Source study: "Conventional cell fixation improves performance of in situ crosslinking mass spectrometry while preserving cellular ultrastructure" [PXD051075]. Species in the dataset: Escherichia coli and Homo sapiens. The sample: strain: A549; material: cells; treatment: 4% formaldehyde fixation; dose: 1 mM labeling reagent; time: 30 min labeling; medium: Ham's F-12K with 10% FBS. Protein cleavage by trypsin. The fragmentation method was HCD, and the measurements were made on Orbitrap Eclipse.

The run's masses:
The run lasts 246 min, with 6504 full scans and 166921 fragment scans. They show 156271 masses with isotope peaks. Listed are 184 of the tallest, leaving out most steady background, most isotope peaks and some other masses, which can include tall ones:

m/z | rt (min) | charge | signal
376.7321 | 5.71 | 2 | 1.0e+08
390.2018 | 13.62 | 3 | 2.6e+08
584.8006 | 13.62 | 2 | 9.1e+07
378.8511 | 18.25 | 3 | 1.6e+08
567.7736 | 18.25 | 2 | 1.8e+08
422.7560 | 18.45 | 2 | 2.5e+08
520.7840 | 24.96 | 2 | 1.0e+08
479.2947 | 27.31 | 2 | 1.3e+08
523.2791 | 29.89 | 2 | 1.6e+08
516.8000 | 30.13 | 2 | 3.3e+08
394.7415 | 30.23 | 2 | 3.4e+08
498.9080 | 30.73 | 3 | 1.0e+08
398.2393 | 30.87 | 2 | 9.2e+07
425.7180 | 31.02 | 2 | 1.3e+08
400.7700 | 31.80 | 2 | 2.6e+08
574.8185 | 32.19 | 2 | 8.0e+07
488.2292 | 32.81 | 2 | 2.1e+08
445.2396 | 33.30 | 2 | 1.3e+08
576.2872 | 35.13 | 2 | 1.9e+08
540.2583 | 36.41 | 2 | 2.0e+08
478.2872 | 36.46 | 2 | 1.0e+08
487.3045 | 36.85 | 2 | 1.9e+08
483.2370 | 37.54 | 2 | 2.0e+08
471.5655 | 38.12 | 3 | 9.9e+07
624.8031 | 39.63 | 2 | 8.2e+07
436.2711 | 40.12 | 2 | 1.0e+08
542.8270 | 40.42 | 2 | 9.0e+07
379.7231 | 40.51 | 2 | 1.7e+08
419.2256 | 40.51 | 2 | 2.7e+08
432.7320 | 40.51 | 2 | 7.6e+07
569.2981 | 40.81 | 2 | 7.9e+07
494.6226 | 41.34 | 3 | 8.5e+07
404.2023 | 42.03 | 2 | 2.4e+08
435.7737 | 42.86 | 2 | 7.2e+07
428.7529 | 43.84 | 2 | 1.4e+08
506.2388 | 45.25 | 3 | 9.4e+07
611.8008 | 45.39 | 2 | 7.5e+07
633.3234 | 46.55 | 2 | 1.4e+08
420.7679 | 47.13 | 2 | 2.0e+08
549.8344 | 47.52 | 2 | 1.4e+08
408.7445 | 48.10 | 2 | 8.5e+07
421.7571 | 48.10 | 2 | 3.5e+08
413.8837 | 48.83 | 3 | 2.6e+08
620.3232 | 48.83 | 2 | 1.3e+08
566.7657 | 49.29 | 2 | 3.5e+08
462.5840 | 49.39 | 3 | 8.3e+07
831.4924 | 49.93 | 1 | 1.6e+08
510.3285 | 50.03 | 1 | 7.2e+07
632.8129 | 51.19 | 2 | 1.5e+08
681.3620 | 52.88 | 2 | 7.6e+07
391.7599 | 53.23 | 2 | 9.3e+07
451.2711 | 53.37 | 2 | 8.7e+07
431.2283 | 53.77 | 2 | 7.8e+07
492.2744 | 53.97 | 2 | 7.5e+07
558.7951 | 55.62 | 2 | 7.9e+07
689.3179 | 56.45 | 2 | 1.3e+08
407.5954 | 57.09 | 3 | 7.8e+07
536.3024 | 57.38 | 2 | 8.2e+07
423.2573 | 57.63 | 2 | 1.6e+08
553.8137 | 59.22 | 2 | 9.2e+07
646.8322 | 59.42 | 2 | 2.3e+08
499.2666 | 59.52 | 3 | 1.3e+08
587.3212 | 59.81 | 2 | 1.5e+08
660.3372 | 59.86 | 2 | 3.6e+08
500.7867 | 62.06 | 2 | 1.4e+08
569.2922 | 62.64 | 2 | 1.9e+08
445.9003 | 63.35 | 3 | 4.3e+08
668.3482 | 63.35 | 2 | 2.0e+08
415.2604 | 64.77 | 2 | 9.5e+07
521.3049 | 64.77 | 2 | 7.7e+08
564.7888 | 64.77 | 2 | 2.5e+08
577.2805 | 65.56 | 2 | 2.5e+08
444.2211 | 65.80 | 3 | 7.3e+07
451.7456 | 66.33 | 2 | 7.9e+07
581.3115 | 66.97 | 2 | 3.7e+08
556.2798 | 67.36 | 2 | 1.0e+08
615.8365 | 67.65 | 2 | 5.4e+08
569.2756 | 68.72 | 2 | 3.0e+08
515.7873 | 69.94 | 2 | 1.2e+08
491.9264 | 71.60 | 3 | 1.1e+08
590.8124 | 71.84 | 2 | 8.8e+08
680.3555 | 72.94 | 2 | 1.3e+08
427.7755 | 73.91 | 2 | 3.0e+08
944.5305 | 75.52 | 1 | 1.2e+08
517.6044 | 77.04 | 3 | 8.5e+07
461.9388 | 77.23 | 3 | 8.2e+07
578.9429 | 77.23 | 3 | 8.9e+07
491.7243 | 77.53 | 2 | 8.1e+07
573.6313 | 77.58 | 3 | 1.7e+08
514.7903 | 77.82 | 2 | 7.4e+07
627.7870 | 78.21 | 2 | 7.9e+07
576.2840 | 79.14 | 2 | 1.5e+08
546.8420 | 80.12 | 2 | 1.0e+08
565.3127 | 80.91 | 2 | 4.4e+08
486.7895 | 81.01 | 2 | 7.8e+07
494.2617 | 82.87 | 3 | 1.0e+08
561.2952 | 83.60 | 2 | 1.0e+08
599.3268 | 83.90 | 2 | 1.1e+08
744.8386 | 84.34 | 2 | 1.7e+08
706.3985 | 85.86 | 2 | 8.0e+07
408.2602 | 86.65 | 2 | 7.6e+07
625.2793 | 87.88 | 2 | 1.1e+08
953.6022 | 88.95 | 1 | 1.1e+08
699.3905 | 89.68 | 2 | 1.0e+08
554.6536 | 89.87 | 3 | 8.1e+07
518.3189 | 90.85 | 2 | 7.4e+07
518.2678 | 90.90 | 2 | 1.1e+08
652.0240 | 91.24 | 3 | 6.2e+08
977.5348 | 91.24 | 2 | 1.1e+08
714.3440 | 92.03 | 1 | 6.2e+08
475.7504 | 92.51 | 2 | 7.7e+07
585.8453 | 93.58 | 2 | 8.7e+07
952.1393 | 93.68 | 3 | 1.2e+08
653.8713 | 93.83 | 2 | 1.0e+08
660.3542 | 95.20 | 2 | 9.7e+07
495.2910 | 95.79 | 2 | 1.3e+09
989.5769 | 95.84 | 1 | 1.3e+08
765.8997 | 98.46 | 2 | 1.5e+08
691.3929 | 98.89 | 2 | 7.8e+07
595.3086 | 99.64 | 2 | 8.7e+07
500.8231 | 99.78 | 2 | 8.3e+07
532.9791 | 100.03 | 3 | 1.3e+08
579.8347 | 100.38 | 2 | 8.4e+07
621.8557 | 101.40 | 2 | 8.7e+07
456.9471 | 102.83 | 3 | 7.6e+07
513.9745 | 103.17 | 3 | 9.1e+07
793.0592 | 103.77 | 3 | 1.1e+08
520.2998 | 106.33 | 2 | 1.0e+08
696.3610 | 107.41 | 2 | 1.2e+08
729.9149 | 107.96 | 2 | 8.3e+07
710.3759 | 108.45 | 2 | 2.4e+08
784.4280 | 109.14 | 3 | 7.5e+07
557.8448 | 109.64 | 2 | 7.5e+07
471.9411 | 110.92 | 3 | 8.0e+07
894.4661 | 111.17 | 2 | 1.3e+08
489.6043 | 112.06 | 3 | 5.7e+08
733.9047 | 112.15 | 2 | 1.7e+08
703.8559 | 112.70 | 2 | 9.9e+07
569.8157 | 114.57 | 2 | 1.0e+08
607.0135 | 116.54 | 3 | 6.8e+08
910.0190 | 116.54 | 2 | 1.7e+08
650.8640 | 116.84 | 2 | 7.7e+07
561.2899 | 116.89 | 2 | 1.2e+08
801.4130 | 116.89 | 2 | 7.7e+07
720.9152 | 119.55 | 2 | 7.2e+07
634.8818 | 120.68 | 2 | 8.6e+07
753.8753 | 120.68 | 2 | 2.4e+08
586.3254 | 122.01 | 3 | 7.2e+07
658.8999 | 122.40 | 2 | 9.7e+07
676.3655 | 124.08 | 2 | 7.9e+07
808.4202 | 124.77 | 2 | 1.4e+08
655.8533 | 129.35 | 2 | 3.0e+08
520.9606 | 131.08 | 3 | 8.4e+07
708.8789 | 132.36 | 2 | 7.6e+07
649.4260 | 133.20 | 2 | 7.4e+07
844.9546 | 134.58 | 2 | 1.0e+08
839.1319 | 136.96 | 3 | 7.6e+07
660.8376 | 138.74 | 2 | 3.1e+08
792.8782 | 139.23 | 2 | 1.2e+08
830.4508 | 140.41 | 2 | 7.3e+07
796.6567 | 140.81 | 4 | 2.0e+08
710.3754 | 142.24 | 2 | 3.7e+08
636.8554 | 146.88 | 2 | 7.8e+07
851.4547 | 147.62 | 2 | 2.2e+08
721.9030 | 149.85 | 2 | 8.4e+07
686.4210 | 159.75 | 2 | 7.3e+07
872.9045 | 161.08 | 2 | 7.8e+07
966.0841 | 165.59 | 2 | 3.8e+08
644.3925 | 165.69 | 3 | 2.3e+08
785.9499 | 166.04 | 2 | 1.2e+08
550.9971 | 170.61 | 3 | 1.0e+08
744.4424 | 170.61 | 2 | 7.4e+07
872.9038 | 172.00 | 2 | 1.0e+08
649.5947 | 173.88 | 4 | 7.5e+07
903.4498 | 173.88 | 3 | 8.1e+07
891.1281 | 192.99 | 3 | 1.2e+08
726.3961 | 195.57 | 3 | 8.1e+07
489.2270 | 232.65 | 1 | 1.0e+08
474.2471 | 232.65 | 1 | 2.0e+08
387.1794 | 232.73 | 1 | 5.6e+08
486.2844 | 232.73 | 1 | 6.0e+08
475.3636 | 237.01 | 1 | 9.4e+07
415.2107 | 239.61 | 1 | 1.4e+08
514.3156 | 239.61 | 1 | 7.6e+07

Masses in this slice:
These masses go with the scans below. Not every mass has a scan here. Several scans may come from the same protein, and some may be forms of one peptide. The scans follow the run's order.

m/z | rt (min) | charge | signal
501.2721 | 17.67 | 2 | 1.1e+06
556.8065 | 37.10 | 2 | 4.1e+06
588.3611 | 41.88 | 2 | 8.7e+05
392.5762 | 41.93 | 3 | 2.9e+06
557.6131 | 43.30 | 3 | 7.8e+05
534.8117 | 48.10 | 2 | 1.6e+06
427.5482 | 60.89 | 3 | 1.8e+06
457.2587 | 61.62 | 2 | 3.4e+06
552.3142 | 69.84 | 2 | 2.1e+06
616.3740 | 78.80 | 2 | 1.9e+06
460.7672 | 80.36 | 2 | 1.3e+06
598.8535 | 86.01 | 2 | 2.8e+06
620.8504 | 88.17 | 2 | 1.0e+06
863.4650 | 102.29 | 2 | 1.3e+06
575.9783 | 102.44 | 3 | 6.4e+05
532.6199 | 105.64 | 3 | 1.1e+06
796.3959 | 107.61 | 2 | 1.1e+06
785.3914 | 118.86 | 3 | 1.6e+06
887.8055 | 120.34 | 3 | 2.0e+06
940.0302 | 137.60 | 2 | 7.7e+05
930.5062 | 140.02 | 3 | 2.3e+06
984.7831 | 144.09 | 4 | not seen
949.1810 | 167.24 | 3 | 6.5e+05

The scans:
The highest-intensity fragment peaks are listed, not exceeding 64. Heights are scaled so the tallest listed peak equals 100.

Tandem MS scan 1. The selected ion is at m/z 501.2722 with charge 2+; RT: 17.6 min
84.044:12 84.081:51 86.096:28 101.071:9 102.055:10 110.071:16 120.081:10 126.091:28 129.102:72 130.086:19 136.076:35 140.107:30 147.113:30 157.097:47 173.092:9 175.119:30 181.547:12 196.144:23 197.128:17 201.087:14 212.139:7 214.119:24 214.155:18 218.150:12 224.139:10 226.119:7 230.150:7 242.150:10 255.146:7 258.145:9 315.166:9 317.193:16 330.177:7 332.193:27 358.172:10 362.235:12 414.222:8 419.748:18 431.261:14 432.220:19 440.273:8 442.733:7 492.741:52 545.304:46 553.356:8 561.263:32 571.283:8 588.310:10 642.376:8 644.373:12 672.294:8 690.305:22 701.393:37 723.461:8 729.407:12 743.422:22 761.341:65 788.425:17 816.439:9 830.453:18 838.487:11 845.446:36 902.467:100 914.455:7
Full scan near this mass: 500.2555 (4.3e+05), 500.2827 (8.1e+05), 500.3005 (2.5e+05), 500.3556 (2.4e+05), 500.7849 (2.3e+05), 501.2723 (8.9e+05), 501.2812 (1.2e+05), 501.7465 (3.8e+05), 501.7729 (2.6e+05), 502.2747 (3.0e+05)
Explained peaks:
mz,ion
147.113,y(1)+
218.150,y(2)+
332.193,y(3)+
431.261,y(4)+
545.304,y(5)+
644.373,y(6)+
701.393,y(7)+
788.425,y(8)+
845.446,y(9)+
902.467,y(10)+
157.097,b(2)+
214.119,b(3)+
358.172,b(5)+
571.283,b(7)+
130.086,y(1)-NH3+
315.166,y(3)-NH3+
414.222,y(9)-H2O++
442.733,y(10)-H2O++
129.102,a(2)+
330.177,a(5)+
84.081,immonium K-NH3
Peptide candidates:
1) VGGSGVNVNAK [confident, 99%]
Looks chimeric with: QLAEEDAAR, 2+, precursor 501.75. Ions: y(1)+ 175.119, b(2)+ 242.150, y(3)+ 317.193, y(4)+ 432.220, y(5)+ 561.263, y(6)+ 690.305, y(7)+ 761.341

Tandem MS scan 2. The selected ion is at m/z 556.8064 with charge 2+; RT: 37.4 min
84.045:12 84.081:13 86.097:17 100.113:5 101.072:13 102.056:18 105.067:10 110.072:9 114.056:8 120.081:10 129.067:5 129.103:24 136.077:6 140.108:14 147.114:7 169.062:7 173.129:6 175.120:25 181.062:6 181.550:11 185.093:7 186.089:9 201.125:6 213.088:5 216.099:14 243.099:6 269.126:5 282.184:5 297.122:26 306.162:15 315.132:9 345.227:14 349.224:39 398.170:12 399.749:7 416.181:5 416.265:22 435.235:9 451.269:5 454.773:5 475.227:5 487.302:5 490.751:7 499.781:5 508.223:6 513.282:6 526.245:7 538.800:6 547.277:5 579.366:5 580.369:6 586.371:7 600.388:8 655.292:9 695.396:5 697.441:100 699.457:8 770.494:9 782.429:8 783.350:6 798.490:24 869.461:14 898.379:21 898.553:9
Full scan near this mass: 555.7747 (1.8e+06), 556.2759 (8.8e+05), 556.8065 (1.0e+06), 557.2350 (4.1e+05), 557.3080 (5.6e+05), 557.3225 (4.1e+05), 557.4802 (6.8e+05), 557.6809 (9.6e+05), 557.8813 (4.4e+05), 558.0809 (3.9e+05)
Explained peaks:
mz,ion
175.120,y(1)+
345.227,y(3)+
416.265,y(4)+
600.388,y(5)+
697.441,y(6)+
349.224,y(6)++
798.490,y(7)+
399.749,y(7)++
315.132,b(3)+
416.181,b(4)+
454.773,y(8)-H2O++
169.062,b(2)-H2O+
297.122,b(3)-H2O+
398.170,b(4)-H2O+
102.056,a(1)+
129.067,int AG
186.089,int GQ
282.184,int PK[Propionyl]
84.045,immonium E-H2O
86.097,immonium L/I
101.072,immonium Q
Peptide candidates:
1) EGQTPK[Propionyl]AGLR [fairly confident, 90%]

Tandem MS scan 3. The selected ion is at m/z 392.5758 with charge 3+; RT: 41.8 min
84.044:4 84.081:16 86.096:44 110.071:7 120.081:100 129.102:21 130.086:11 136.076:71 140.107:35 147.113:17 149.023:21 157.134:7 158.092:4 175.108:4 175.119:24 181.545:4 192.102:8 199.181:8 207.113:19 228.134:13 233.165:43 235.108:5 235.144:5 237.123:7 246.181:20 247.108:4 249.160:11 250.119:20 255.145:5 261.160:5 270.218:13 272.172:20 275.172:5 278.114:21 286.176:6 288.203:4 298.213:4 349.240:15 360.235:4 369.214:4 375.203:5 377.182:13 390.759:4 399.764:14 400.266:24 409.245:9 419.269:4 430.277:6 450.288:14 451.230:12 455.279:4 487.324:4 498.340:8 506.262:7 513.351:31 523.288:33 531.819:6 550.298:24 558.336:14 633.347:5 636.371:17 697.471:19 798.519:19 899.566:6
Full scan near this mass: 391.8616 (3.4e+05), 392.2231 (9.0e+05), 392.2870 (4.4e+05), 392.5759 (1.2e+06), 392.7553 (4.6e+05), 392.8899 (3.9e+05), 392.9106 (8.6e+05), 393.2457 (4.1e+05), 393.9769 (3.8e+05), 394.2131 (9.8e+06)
Explained peaks:
mz,ion
175.119,y(1)+
272.172,y(2)+
400.266,y(3)+
513.351,y(4)+
697.471,y(5)+
349.240,y(5)++
798.519,y(6)+
399.764,y(6)++
899.566,y(7)+
450.288,y(7)++
531.819,y(8)++
158.092,y(1)-NH3+
255.145,y(2)-NH3+
390.759,y(6)-H2O++
249.160,a(2)+
84.081,immonium K-NH3
86.096,immonium L/I
136.076,immonium Y
Peptide candidates:
1) IYTTK[Propionyl]IKPR [fairly confident, 90%]

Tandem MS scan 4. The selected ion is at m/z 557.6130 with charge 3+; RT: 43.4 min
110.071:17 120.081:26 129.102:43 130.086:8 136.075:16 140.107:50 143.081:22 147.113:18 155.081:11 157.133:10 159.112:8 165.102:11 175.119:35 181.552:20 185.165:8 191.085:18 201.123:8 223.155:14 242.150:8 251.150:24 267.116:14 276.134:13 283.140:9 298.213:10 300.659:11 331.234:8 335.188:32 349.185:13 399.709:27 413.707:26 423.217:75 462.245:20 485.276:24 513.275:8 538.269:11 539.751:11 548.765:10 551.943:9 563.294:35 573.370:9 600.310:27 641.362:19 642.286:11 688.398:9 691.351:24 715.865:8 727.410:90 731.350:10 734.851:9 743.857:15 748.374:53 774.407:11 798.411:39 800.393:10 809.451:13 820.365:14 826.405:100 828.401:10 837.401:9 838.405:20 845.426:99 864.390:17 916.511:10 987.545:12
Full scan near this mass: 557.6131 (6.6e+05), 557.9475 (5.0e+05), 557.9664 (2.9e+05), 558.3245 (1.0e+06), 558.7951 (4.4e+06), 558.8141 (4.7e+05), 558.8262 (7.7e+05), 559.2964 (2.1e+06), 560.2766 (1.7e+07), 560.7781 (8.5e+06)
Explained peaks:
mz,ion
175.119,y(1)+
462.245,y(3)+
563.294,y(4)+
691.351,y(5)+
748.374,y(6)+
845.426,y(7)+
423.217,y(7)++
743.857,y(13)++
242.150,b(2)+
513.275,b(4)+
600.310,b(5)+
300.659,b(5)++
349.185,b(6)++
826.405,b(7)+
413.707,b(7)++
731.350,y(6)-NH3+
828.401,y(7)-NH3+
734.851,y(13)-H2O++
157.133,a(1)+
798.411,a(7)+
155.081,int PG
283.140,int PGQ
Peptide candidates:
1) K[Propionyl]GDRSPEPGQTWTR [tentative, 55%]
2) [Propionyl]-KGDRSPEPGQTWTR [doubtful, 35%]
These differ only in where the modification sits.

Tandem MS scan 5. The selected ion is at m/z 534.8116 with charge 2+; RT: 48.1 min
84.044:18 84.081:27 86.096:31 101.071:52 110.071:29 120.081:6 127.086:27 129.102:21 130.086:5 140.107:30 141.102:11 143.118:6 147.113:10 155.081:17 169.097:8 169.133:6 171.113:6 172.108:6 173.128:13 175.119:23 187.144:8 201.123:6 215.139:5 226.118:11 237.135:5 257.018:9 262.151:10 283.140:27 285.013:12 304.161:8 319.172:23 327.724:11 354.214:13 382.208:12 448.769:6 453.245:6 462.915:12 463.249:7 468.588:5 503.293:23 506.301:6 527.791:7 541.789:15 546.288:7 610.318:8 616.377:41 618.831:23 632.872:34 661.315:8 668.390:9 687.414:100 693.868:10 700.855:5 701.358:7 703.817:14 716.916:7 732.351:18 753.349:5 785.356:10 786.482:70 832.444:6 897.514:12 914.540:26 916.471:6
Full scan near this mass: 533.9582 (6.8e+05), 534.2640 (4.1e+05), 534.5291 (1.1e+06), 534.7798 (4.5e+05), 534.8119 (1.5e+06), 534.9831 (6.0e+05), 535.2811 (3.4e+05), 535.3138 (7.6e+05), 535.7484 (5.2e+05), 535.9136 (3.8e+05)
Explained peaks:
mz,ion
175.119,y(1)+
262.151,y(2)+
319.172,y(3)+
503.293,y(4)+
616.377,y(5)+
687.414,y(6)+
786.482,y(7)+
914.540,y(8)+
506.301,y(9)++
155.081,b(2)+
283.140,b(3)+
382.208,b(4)+
453.245,b(5)+
897.514,y(8)-NH3+
448.769,y(8)-H2O++
127.086,a(2)+
354.214,a(4)+
143.118,int VA-CO
171.113,int VA
226.118,int PQ
84.044,immonium Q-NH3
86.096,immonium L/I
101.071,immonium Q
Peptide candidates:
1) GPQVALK[Propionyl]GSR [fairly confident, 90%]

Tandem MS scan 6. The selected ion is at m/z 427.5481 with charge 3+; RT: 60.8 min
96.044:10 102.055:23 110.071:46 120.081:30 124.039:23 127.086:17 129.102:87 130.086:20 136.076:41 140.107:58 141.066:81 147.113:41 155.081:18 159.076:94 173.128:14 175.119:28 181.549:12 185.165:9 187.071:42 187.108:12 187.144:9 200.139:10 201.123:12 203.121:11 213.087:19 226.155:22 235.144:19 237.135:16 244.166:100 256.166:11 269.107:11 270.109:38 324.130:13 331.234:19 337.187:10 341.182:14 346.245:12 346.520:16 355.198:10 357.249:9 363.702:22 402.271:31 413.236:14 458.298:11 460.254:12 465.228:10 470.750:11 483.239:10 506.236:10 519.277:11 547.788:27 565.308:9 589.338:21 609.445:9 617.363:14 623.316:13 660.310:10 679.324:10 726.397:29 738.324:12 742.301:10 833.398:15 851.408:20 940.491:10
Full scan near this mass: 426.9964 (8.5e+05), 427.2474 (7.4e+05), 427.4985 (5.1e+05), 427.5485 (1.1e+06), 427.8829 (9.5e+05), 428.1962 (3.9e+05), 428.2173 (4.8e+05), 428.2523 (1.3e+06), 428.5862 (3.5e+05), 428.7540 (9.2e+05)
Explained peaks:
mz,ion
147.113,y(1)+
244.166,y(2)+
357.249,y(3)+
458.298,y(4)+
589.338,y(5)+
726.397,y(6)+
363.702,y(6)++
413.236,y(7)++
940.491,y(8)+
470.750,y(8)++
519.277,y(9)++
346.520,y(9)+++
547.788,y(10)++
187.071,b(2)+
129.102,y(1)-H2O+
130.086,y(1)-NH3+
226.155,y(2)-H2O+
159.076,a(2)+
270.109,int GPD
483.239,int HMTL
102.055,immonium E
110.071,immonium H
Peptide candidates:
1) GEGPDVHMTLPK [confident, 99%]

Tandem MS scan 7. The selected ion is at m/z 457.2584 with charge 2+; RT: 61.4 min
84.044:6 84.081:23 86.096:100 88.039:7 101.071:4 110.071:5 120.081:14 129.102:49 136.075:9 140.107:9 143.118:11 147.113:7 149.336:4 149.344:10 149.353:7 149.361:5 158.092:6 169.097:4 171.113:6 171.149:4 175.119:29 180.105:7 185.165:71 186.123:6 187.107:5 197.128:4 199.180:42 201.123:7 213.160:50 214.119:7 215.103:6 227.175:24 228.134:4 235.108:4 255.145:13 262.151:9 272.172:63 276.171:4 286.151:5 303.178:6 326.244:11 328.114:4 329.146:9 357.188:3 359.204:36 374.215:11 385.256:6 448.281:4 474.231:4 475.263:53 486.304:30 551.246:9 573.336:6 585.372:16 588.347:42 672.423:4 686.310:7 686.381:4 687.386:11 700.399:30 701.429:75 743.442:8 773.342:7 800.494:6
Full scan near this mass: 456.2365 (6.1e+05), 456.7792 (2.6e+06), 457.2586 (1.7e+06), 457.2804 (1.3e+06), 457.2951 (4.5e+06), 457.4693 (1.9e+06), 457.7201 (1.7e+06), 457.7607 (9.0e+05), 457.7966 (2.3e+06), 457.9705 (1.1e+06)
Explained peaks:
mz,ion
175.119,y(1)+
272.172,y(2)+
385.256,y(3)+
486.304,y(4)+
585.372,y(5)+
700.399,y(6)+
214.119,b(3)+
329.146,b(4)+
158.092,y(1)-NH3+
255.145,y(2)-NH3+
186.123,a(3)+
86.096,immonium L/I
88.039,immonium D
Peptide candidates:
1) GGVDVTLPR [confident, 99%]
Looks chimeric with: LVIITAGAR, 2+, precursor 457.29. Ions: b(2)+ 213.160, y(3)+ 303.178, b(3)+ 326.244, y(4)+ 374.215, y(5)+ 475.263, y(6)+ 588.347, y(7)+ 701.429, y(8)+ 800.494

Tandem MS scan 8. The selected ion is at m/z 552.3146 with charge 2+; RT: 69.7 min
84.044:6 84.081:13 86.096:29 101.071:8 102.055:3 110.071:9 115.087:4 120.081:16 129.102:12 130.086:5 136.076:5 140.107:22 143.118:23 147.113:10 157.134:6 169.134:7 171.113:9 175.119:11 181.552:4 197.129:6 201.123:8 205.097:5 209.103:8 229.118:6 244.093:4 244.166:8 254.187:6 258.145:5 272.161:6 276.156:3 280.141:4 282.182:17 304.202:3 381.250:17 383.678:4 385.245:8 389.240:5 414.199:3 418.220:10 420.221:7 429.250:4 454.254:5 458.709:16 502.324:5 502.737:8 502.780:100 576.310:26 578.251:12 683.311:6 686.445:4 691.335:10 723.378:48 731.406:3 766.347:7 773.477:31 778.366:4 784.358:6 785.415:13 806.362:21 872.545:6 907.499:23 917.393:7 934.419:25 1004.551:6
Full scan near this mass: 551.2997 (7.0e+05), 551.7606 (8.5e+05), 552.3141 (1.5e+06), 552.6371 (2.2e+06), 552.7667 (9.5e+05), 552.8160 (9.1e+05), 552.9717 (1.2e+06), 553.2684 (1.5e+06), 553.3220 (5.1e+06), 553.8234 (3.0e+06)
Explained peaks:
mz,ion
175.119,y(1)+
420.221,y(4)+
576.310,y(6)+
723.378,y(7)+
907.499,y(8)+
454.254,y(8)++
1004.551,y(9)+
502.780,y(9)++
197.129,b(2)+
381.250,b(3)+
169.134,a(2)+
429.250,int PK[Propionyl]F
120.081,immonium F
Peptide candidates:
1) VPK[Propionyl]FGVSTGR [fairly confident, 90%]

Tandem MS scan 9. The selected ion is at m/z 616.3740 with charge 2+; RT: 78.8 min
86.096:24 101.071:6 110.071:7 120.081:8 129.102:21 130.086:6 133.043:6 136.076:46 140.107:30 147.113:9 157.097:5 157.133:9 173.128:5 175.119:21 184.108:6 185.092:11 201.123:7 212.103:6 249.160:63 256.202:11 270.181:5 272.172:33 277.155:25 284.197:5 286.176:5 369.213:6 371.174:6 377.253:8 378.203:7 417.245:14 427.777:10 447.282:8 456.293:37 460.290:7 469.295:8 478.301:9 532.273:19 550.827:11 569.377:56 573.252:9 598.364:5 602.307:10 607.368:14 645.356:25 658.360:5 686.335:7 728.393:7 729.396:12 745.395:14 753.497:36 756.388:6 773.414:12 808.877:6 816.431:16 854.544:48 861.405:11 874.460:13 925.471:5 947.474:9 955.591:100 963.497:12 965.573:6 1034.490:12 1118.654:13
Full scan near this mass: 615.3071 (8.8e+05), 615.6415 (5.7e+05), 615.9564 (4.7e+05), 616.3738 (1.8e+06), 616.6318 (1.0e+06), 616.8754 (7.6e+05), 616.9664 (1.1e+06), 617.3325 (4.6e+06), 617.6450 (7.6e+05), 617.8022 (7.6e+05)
Relative to scan 3, this peptide measures about 56.03 Da heavier. The peaks in common include that scan's y(1)+ and y(2)+. Shifted by that mass, divided by the ion's charge: that scan's y(3)+ to 456.293, y(4)+ to 569.377, y(5)+ to 753.497, y(5)++ to 377.253, y(6)+ to 854.544.
Explained peaks:
mz,ion
175.119,y(1)+
272.172,y(2)+
456.293,y(3)+
569.377,y(4)+
753.497,y(5)+
377.253,y(5)++
854.544,y(6)+
427.777,y(6)++
955.591,y(7)+
478.301,y(7)++
1118.654,y(8)+
277.155,b(2)+
378.203,b(3)+
469.295,y(7)-H2O++
550.827,y(8)-H2O++
645.356,b(5)-H2O+
249.160,a(2)+
607.368,prec-H2O++
286.176,int TK[Propionyl]
86.096,immonium L/I
136.076,immonium Y
Peptide candidates:
1) IYTTK[Propionyl]IK[Propionyl]PR [fairly confident, 90%]

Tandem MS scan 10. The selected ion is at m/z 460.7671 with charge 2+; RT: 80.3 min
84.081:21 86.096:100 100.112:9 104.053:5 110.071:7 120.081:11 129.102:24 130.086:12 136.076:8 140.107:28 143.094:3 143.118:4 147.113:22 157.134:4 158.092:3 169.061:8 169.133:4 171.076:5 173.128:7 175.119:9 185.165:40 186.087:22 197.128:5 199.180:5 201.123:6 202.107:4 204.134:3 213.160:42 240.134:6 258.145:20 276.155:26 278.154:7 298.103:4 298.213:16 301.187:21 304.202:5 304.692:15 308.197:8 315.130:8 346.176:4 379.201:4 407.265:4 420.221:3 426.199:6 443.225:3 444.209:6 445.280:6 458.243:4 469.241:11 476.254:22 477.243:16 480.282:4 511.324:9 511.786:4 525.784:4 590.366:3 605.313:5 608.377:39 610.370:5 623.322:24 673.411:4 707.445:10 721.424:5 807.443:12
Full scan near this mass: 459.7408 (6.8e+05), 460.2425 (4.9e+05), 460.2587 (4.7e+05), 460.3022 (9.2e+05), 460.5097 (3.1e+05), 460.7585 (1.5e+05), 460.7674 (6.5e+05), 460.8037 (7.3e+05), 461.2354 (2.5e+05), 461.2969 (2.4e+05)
Explained peaks:
mz,ion
147.113,y(1)+
278.154,y(2)+
379.201,y(3)+
476.254,y(4)+
623.322,y(5)+
807.443,y(6)+
298.213,b(2)+
445.280,b(3)+
129.102,y(1)-H2O+
130.086,y(1)-NH3+
458.243,y(4)-H2O+
605.313,y(5)-H2O+
346.176,int FPT
84.081,immonium K-NH3
86.096,immonium L/I
104.053,immonium M
120.081,immonium F
Peptide candidates:
1) IK[Propionyl]FPTMK [fairly confident, 90%]

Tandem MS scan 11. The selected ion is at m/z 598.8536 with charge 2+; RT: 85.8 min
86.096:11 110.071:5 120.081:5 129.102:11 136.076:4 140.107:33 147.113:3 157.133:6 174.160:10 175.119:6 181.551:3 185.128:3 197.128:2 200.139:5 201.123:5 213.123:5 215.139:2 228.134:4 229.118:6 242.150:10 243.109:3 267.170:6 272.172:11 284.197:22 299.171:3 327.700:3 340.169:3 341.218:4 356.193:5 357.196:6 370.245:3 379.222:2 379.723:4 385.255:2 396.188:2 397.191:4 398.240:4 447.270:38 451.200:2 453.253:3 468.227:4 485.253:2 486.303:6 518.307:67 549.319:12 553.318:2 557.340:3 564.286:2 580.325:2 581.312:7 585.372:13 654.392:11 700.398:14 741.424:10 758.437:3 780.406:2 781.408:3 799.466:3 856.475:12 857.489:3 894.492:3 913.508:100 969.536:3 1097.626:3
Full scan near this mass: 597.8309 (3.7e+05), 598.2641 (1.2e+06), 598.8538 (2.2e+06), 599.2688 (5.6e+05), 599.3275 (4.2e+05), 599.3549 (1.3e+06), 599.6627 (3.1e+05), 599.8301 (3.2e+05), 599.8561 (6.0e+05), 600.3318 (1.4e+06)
Compared with scan 7, this peptide measures about 283.19 Da heavier. Shared peaks include scan 7's y(1)+, y(2)+, y(3)+, y(4)+, y(5)+ and y(6)+.
Explained peaks:
mz,ion
175.119,y(1)+
272.172,y(2)+
385.255,y(3)+
486.303,y(4)+
585.372,y(5)+
700.398,y(6)+
799.466,y(7)+
913.508,y(9)+
1097.626,y(10)+
549.319,y(10)++
284.197,b(2)+
341.218,b(3)+
398.240,b(4)+
267.170,b(2)-NH3+
370.245,a(4)+
197.128,int TL-H2O
201.123,int VT
215.139,int TL
242.150,int K[Propionyl]G
299.171,int K[Propionyl]GG
86.096,immonium L/I
Peptide candidates:
1) VK[Propionyl]GGVDVTLPR [fairly confident, 90%]

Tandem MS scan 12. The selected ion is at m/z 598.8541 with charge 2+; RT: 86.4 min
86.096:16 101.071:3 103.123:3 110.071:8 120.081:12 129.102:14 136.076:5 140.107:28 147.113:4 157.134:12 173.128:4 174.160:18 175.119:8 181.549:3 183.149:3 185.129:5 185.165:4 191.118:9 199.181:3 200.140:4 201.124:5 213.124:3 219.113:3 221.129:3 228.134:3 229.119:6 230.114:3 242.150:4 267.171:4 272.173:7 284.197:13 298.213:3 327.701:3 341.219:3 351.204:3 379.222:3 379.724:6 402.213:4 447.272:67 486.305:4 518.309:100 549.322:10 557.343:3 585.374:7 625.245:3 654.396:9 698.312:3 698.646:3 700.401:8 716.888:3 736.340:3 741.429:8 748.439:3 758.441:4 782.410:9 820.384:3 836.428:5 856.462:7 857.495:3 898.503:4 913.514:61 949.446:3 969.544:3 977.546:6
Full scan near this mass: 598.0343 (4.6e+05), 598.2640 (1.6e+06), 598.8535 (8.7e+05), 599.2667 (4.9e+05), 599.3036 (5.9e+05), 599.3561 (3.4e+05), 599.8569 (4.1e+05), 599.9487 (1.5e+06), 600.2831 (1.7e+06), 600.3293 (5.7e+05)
Same precursor as scan 11. Recurring here: that scan's b(3)+, y(1)+, y(2)+, y(4)+, y(5)+, y(6)+, y(9)+ and y(10)++.
Explained peaks:
mz,ion
175.119,y(1)+
272.173,y(2)+
486.305,y(4)+
585.374,y(5)+
700.401,y(6)+
913.514,y(9)+
549.322,y(10)++
284.197,b(2)+
341.219,b(3)+
267.171,b(2)-NH3+
86.096,immonium L/I
Peptide candidates:
1) VK[Propionyl]GGVDVTLPR [fairly confident, 90%]

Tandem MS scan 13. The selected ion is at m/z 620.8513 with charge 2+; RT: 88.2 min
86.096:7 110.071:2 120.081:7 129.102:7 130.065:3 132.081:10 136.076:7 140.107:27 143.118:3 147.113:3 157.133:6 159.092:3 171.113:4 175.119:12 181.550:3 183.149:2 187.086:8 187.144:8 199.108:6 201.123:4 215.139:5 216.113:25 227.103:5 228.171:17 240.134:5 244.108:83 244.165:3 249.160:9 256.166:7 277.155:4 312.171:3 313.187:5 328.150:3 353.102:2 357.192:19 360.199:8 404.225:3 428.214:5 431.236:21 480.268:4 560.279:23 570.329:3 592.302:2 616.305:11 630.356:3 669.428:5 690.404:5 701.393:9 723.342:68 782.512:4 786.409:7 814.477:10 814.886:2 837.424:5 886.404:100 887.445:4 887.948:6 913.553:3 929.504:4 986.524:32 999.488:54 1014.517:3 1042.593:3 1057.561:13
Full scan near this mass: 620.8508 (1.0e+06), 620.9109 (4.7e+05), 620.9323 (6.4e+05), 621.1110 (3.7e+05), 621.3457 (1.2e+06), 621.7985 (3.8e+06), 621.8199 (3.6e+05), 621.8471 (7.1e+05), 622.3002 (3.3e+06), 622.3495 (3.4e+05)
Explained peaks:
mz,ion
147.113,y(1)+
244.165,y(2)+
669.428,y(5)+
782.512,y(6)+
913.553,y(7)+
1042.593,y(8)+
570.329,y(9)++
199.108,b(2)+
328.150,b(3)+
129.102,y(1)-H2O+
171.113,a(2)+
86.096,immonium L/I
Peptide candidates:
1) TPEMIIQK[Propionyl]PK [tentative, 40%]
2) another sequence or form [tentative, 60%]

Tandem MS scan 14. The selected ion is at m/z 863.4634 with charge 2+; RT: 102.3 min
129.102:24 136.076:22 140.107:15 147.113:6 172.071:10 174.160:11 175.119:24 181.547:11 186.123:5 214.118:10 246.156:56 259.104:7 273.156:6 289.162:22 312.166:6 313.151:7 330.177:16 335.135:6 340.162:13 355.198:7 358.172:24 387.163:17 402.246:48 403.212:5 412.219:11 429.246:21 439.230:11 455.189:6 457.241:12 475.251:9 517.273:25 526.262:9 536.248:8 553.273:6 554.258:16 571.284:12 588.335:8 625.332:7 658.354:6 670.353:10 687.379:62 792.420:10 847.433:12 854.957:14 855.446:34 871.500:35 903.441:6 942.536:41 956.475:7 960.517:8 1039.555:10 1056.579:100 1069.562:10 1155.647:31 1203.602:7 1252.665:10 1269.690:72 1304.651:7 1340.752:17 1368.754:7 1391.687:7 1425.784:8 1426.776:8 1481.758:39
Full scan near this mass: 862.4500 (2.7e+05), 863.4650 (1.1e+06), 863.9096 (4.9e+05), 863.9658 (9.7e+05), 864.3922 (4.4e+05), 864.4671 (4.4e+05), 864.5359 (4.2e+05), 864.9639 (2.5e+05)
Against scan 1, this peptide measures about 724.38 Da heavier. The peaks in common include scan 1's b(3)+, b(5)+ and b(7)+. Moved by the same mass: that scan's y(1)+ to 871.500 (y(8)+ here), y(2)+ to 942.536 (y(9)+ here), y(3)+ to 1056.579 (y(10)+ here), y(4)+ to 1155.647 (y(11)+ here), y(5)+ to 1269.690 (y(12)+ here).
Explained peaks:
mz,ion
175.119,y(1)+
289.162,y(3)+
402.246,y(4)+
517.273,y(5)+
687.379,y(7)+
871.500,y(8)+
942.536,y(9)+
1056.579,y(10)+
1155.647,y(11)+
1269.690,y(12)+
1368.754,y(13)+
1425.784,y(14)+
214.118,b(3)+
358.172,b(5)+
457.241,b(6)+
571.284,b(7)+
670.353,b(8)+
1039.555,b(11)+
1252.665,y(12)-NH3+
340.162,b(5)-H2O+
439.230,b(6)-H2O+
553.273,b(7)-H2O+
554.258,b(7)-NH3+
129.102,a(2)+
186.123,a(3)+
330.177,a(5)+
429.246,a(6)+
854.957,prec-NH3++
259.104,int GGSG
1426.776,y(14)+ isotope
Peptide candidates:
1) VGGSGVNVNAK[Propionyl]GLDLGGR [fairly confident, 90%]

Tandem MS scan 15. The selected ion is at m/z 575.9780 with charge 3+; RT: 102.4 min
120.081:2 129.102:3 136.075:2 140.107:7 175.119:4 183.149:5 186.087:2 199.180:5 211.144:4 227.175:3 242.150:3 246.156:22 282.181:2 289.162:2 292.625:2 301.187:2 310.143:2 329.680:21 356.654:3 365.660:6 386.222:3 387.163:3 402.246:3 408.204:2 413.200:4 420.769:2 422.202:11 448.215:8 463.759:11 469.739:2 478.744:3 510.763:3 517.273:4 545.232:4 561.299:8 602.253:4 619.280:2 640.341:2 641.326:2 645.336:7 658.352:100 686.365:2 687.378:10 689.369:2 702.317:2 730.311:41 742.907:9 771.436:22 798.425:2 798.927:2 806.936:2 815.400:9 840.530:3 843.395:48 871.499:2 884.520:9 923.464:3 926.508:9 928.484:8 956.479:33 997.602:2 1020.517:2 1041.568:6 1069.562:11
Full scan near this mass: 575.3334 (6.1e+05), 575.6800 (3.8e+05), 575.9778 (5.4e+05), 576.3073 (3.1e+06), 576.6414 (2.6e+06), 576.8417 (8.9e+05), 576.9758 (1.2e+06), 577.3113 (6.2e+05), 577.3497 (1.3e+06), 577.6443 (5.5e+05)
Explained peaks:
mz,ion
175.119,y(1)+
289.162,y(3)+
402.246,y(4)+
517.273,y(5)+
687.378,y(7)+
871.499,y(8)+
129.102,a(2)+
Peptide candidates:
1) VGGSGVNVNAK[Propionyl]GLDLGGR [tentative, 40%]
2) another sequence or form [tentative, 60%]

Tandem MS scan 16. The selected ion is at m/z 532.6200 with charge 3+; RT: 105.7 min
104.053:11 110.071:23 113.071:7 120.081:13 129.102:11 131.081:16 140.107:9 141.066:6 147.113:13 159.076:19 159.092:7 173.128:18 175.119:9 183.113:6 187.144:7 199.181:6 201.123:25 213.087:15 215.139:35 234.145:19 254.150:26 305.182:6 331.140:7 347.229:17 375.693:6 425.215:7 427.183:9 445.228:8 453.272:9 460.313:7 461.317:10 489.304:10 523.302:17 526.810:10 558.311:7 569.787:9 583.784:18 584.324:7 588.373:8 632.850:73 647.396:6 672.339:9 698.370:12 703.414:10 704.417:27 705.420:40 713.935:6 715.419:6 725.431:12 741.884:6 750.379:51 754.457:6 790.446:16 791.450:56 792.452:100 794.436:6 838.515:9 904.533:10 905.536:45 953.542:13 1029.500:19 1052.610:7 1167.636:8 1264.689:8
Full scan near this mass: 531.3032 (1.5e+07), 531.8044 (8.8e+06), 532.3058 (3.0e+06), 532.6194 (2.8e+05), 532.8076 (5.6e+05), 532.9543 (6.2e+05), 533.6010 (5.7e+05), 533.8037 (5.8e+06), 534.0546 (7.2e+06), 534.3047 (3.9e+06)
Explained peaks:
mz,ion
147.113,y(1)+
305.182,y(3)+
489.304,y(4)+
588.373,y(5)+
725.431,y(6)+
838.515,y(7)+
953.542,y(8)+
1052.610,y(9)+
526.810,y(9)++
1167.636,y(10)+
584.324,y(10)++
1264.689,y(11)+
632.850,y(11)++
698.370,y(12)++
741.884,y(13)++
201.123,b(2)+
129.102,y(1)-H2O+
183.113,b(2)-H2O+
173.128,a(2)+
427.183,int PDVD
104.053,immonium M
110.071,immonium H
Peptide candidates:
1) ISMPDVDLHVK[Propionyl]GTK [fairly confident, 90%]

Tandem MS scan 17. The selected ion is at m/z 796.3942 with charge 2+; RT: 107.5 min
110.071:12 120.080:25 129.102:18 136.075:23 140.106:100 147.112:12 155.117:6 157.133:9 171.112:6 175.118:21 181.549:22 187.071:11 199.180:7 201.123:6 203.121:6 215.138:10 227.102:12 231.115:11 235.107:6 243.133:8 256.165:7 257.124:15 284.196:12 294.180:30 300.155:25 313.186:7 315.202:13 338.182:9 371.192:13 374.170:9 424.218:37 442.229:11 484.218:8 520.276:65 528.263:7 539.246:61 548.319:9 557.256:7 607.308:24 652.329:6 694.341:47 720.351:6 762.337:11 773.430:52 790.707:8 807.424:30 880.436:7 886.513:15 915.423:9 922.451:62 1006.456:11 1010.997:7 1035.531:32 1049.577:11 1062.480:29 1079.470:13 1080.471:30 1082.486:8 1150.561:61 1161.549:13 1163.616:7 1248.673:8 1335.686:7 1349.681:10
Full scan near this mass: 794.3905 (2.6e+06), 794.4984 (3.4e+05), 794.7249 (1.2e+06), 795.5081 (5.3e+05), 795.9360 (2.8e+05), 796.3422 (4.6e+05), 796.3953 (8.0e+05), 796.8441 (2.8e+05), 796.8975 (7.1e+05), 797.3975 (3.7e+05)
Explained peaks:
mz,ion
147.112,y(1)+
294.180,y(2)+
520.276,y(4)+
607.308,y(5)+
694.341,y(6)+
807.424,y(7)+
922.451,y(8)+
1035.531,y(9)+
1150.561,y(10)+
187.071,b(2)+
442.229,b(4)+
557.256,b(5)+
129.102,y(1)-H2O+
424.218,b(4)-H2O+
539.246,b(5)-H2O+
652.329,b(6)-H2O+
880.436,b(8)-H2O+
201.123,int IS
227.102,int PE
256.165,int AK[Propionyl]
300.155,int K[Propionyl]D
313.186,int GAK[Propionyl]
371.192,int AK[Propionyl]D
374.170,int PEF
528.263,int K[Propionyl]DID
120.080,immonium F
Peptide candidates:
1) EGAK[Propionyl]DIDISSPEFK [fairly confident, 90%]

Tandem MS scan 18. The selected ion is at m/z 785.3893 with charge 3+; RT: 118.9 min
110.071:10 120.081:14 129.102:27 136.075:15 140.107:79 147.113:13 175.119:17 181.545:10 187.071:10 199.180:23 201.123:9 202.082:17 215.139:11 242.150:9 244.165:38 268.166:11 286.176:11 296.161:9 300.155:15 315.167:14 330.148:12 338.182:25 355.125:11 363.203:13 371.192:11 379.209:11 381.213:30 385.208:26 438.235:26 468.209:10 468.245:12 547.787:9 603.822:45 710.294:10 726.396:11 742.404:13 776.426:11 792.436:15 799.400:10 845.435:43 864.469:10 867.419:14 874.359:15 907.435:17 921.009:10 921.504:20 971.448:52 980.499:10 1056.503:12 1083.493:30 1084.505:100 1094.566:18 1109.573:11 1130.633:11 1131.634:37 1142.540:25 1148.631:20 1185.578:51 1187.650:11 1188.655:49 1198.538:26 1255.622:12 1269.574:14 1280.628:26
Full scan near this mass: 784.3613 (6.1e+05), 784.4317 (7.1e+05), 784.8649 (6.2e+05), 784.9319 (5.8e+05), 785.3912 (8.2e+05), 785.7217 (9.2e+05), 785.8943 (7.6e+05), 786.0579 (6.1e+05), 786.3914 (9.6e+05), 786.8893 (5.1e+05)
Explained peaks:
mz,ion
147.113,y(1)+
244.165,y(2)+
726.396,y(6)+
1094.566,y(10)+
547.787,y(10)++
1280.628,y(12)+
845.435,y(16)++
330.148,b(3)+
129.102,y(1)-H2O+
110.071,immonium H
120.081,immonium F
Peptide candidates:
1) MPTFSTPGAK[Propionyl]GEGPDVHMTLPK [doubtful, 35%]
2) another sequence or form [leaning, 65%]

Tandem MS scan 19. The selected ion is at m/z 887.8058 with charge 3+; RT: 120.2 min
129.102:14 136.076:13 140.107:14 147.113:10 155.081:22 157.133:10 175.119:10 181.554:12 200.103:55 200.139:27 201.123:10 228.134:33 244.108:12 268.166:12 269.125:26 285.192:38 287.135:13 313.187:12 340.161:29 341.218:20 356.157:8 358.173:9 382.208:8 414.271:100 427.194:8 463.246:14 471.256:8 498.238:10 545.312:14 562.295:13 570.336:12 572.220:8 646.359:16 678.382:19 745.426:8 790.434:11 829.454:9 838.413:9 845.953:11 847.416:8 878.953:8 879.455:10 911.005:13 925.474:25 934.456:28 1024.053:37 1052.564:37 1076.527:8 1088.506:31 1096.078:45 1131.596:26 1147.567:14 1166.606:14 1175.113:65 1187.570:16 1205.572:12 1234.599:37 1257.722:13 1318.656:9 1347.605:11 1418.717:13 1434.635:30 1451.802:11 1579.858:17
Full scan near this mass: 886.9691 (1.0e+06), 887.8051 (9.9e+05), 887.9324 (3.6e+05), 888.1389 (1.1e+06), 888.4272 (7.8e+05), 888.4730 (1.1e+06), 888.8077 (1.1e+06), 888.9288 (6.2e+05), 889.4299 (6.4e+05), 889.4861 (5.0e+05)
Explained peaks:
mz,ion
147.113,y(1)+
414.271,y(4)+
545.312,y(5)+
646.359,y(6)+
745.426,y(7)+
1257.722,y(11)+
1451.802,y(13)+
1579.858,y(15)+
790.434,y(15)++
911.005,y(17)++
1024.053,y(19)++
1052.564,y(20)++
1096.078,y(21)++
1131.596,y(22)++
1175.113,y(23)++
200.103,b(3)+
313.187,b(4)+
471.256,b(6)+
129.102,y(1)-H2O+
845.953,y(16)-NH3++
1166.606,y(23)-NH3++
382.208,b(5)-H2O+
285.192,a(4)+
155.081,int GP
200.139,int QV-CO
201.123,int IS
228.134,int QV
268.166,int PGI
341.218,int LQV
Peptide candidates:
1) AGAISASGPELQGAGHSK[Propionyl]LQVTMPGIK [fairly confident, 85%]
2) another sequence or form [doubtful, 15%]

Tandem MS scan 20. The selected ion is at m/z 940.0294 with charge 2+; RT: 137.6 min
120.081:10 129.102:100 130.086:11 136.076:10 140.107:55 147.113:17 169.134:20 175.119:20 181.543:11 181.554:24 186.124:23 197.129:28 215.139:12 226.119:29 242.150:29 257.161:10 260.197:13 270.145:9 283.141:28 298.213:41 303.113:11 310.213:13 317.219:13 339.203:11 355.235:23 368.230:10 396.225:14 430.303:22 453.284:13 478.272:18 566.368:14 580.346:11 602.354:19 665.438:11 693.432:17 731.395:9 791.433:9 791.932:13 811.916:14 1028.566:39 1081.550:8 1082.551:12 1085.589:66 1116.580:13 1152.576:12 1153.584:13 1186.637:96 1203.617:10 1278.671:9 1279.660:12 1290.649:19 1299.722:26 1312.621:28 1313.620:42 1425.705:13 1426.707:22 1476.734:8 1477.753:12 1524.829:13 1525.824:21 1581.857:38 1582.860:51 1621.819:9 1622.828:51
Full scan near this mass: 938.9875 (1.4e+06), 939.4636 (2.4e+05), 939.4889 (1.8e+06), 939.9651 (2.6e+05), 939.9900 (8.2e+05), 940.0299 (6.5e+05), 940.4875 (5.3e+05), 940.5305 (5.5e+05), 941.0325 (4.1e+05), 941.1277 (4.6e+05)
Explained peaks:
mz,ion
147.113,y(1)+
260.197,y(2)+
317.219,y(3)+
430.303,y(4)+
602.354,y(6)+
731.395,y(7)+
1028.566,y(10)+
1085.589,y(11)+
1186.637,y(12)+
1299.722,y(13)+
1524.829,y(15)+
1581.857,y(16)+
791.433,y(16)++
298.213,b(2)+
355.235,b(3)+
580.346,b(5)+
693.432,b(6)+
129.102,y(1)-H2O+
130.086,y(1)-NH3+
665.438,a(6)+
283.141,int GPQ
339.203,int K[Propionyl]GP
396.225,int GPQI
791.932,y(16)++ isotope
1525.824,y(15)+ isotope
1582.860,y(16)+ isotope
Peptide candidates:
1) LK[Propionyl]GPQITGPSLEGDLGLK [fairly confident, 90%]

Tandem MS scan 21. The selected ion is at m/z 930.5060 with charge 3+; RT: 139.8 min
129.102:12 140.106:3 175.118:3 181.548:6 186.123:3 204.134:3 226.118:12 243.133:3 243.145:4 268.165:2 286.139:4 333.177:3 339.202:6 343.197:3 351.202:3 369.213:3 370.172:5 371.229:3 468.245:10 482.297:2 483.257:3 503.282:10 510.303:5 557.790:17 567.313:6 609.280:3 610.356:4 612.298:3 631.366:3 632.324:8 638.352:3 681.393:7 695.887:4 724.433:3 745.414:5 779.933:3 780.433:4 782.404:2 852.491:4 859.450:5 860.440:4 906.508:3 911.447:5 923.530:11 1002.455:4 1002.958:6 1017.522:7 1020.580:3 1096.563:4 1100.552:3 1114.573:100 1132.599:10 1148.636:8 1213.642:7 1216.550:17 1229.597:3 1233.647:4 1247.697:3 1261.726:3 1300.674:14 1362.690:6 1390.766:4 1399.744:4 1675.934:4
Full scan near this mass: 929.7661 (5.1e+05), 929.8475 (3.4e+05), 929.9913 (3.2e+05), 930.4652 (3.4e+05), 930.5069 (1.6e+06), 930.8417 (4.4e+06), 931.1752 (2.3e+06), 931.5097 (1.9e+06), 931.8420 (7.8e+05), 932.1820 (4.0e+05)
Explained peaks:
mz,ion
204.134,y(2)+
333.177,y(3)+
503.282,y(5)+
632.324,y(6)+
745.414,y(7)+
859.450,y(8)+
1017.522,y(10)+
1114.573,y(11)+
557.790,y(11)++
1213.642,y(12)+
1300.674,y(13)+
1399.744,y(14)+
243.145,b(3)+
510.303,b(6)+
724.433,b(8)+
852.491,b(9)+
923.530,b(10)+
1020.580,b(11)+
1148.636,b(12)+
1261.726,b(13)+
631.366,b(13)++
1390.766,b(14)+
695.887,b(14)++
1675.934,b(17)+
129.102,y(1)-H2O+
186.123,y(2)-H2O+
1096.563,y(11)-H2O+
226.118,b(3)-NH3+
906.508,b(10)-NH3+
779.933,b(16)-H2O++
243.133,int LE
268.165,int PGL
339.202,int PQL
343.197,int TIQ
369.213,int PGLT
370.172,int PSAN
468.245,int PQLE
482.297,int PGLTI
483.257,int PSANI
567.313,int PQLEV
610.356,int PGLTIQ
612.298,int PSANIE
780.433,b(16)-H2O++ isotope
Peptide candidates:
1) GGKPGLTIQAPQLEVSVPSANIEGLEGK [confident, 99%]

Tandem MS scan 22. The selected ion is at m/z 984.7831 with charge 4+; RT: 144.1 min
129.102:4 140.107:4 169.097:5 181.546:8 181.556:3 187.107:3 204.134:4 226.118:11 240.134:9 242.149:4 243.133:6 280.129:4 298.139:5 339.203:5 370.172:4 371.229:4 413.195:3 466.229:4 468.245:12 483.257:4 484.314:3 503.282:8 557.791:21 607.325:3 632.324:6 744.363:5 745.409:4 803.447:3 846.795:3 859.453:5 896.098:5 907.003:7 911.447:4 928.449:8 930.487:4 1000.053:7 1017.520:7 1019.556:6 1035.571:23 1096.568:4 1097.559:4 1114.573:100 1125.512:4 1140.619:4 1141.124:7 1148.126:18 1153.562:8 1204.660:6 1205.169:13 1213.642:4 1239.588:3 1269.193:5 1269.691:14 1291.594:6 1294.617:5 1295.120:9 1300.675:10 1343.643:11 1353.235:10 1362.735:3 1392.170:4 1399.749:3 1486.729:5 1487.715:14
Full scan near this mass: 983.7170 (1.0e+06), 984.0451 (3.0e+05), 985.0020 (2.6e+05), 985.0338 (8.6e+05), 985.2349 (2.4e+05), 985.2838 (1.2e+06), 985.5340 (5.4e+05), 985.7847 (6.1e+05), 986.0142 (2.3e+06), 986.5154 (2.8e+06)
Explained peaks:
mz,ion
204.134,y(2)+
503.282,y(5)+
632.324,y(6)+
745.409,y(7)+
859.453,y(8)+
930.487,y(9)+
1017.520,y(10)+
1114.573,y(11)+
557.791,y(11)++
1213.642,y(12)+
607.325,y(12)++
1300.675,y(13)+
1399.749,y(14)+
187.107,b(2)+
1000.053,b(20)++
1035.571,b(21)++
1148.126,b(23)++
1204.660,b(24)++
803.447,b(24)+++
1269.193,b(25)++
129.102,y(1)-H2O+
1096.568,y(11)-H2O+
169.097,b(2)-H2O+
240.134,b(3)-H2O+
466.229,b(5)-H2O+
1353.235,b(27)-H2O++
226.118,int PQ
242.149,int K[Propionyl]G
243.133,int LE
280.129,int APE-H2O
298.139,int APE
339.203,int PQL
370.172,int PSAN
468.245,int PQLE
483.257,int PSANI
1205.169,b(24)++ isotope
Peptide candidates:
1) VSAPEVSVGHK[Propionyl]GGKPGLTIQAPQLEVSVPSANIEGLEGK [doubtful, 20%]
2) VSAPEVSVGHKGGK[Propionyl]PGLTIQAPQLEVSVPSANIEGLEGK [doubtful, 15%]
3) another sequence or form [leaning, 65%]
These differ only in where the modification sits.

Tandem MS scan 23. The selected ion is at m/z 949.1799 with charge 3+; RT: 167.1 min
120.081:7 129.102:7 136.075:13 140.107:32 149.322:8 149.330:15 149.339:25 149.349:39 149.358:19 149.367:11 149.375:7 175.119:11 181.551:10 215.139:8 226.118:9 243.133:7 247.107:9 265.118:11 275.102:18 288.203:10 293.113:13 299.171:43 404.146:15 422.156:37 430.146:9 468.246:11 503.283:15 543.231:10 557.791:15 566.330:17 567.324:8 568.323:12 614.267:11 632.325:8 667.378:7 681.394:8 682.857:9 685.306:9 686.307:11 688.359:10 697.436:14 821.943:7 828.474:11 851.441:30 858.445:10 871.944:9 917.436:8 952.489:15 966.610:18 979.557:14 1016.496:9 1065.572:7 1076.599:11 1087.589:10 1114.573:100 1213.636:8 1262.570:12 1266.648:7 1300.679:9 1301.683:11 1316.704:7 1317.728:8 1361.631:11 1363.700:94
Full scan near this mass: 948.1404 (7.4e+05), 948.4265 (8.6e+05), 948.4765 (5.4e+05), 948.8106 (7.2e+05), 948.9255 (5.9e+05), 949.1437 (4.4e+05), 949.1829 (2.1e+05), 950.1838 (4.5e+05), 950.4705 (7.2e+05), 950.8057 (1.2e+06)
Explained peaks:
mz,ion
503.283,y(5)+
632.325,y(6)+
1114.573,y(11)+
557.791,y(11)++
1213.636,y(12)+
1300.679,y(13)+
299.171,b(3)+
566.330,b(6)+
667.378,b(7)+
979.557,b(10)+
129.102,y(1)-H2O+
468.246,int PQLE
1301.683,y(13)+ isotope
Peptide candidates:
1) GGK[Propionyl]PGLTIQAPQLEVSVPSANIEGLEGK [tentative, 40%]
2) another sequence or form [tentative, 60%]

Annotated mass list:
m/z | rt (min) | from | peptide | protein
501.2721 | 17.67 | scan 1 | VGGSGVNVNAK | AHNAK
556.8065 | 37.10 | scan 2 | EGQTPK[Propionyl]AGLR | AHNAK
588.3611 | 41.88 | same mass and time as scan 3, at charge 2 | IYTTK[Propionyl]IKPR | AHNAK
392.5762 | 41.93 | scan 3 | IYTTK[Propionyl]IKPR | AHNAK
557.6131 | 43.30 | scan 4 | K[Propionyl]GDRSPEPGQTWTR (site uncertain) | AHNAK
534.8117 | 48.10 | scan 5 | GPQVALK[Propionyl]GSR | AHNAK
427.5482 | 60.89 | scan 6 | GEGPDVHMTLPK | AHNAK
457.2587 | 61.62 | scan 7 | GGVDVTLPR | AHNAK
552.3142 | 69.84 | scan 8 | VPK[Propionyl]FGVSTGR | AHNAK
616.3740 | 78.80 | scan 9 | IYTTK[Propionyl]IK[Propionyl]PR | AHNAK
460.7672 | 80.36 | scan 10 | IK[Propionyl]FPTMK | AHNAK
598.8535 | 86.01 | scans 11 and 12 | VK[Propionyl]GGVDVTLPR | AHNAK
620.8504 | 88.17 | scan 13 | TPEMIIQK[Propionyl]PK (only a guess) | AHNAK, if the peptide is right
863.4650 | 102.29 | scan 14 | VGGSGVNVNAK[Propionyl]GLDLGGR | AHNAK
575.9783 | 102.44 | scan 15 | VGGSGVNVNAK[Propionyl]GLDLGGR (only a guess) | AHNAK, if the peptide is right
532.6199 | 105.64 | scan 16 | ISMPDVDLHVK[Propionyl]GTK | AHNAK
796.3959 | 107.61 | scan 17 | EGAK[Propionyl]DIDISSPEFK | AHNAK
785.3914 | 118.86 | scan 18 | MPTFSTPGAK[Propionyl]GEGPDVHMTLPK (only a guess) | AHNAK, if the peptide is right
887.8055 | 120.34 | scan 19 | AGAISASGPELQGAGHSK[Propionyl]LQVTMPGIK | AHNAK
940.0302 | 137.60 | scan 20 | LK[Propionyl]GPQITGPSLEGDLGLK | AHNAK
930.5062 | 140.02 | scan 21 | GGKPGLTIQAPQLEVSVPSANIEGLEGK | AHNAK
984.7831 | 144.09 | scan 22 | VSAPEVSVGHK[Propionyl]GGKPGLTIQAPQLEVSVPSANIEGLEGK (only a guess) | AHNAK, if the peptide is right
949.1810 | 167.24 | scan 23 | GGK[Propionyl]PGLTIQAPQLEVSVPSANIEGLEGK (only a guess) | AHNAK, if the peptide is right

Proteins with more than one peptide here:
- Scans 1, 2, 3, 4, 5, 6, 7, 8, 9, 10, 11, 12, 14, 16, 17, 19, 20 and 21: 16 peptides of Neuroblast differentiation-associated protein AHNAK (AHNAK, Q09666). These scans cover residues 89-102, 124-132, 168-181, 226-270, 304-330, 342-387, 531-540, 583-593, 643-654 and 697-710 of its 5890 residues. Scans 13, 15, 18, 22 and 23 may belong here too.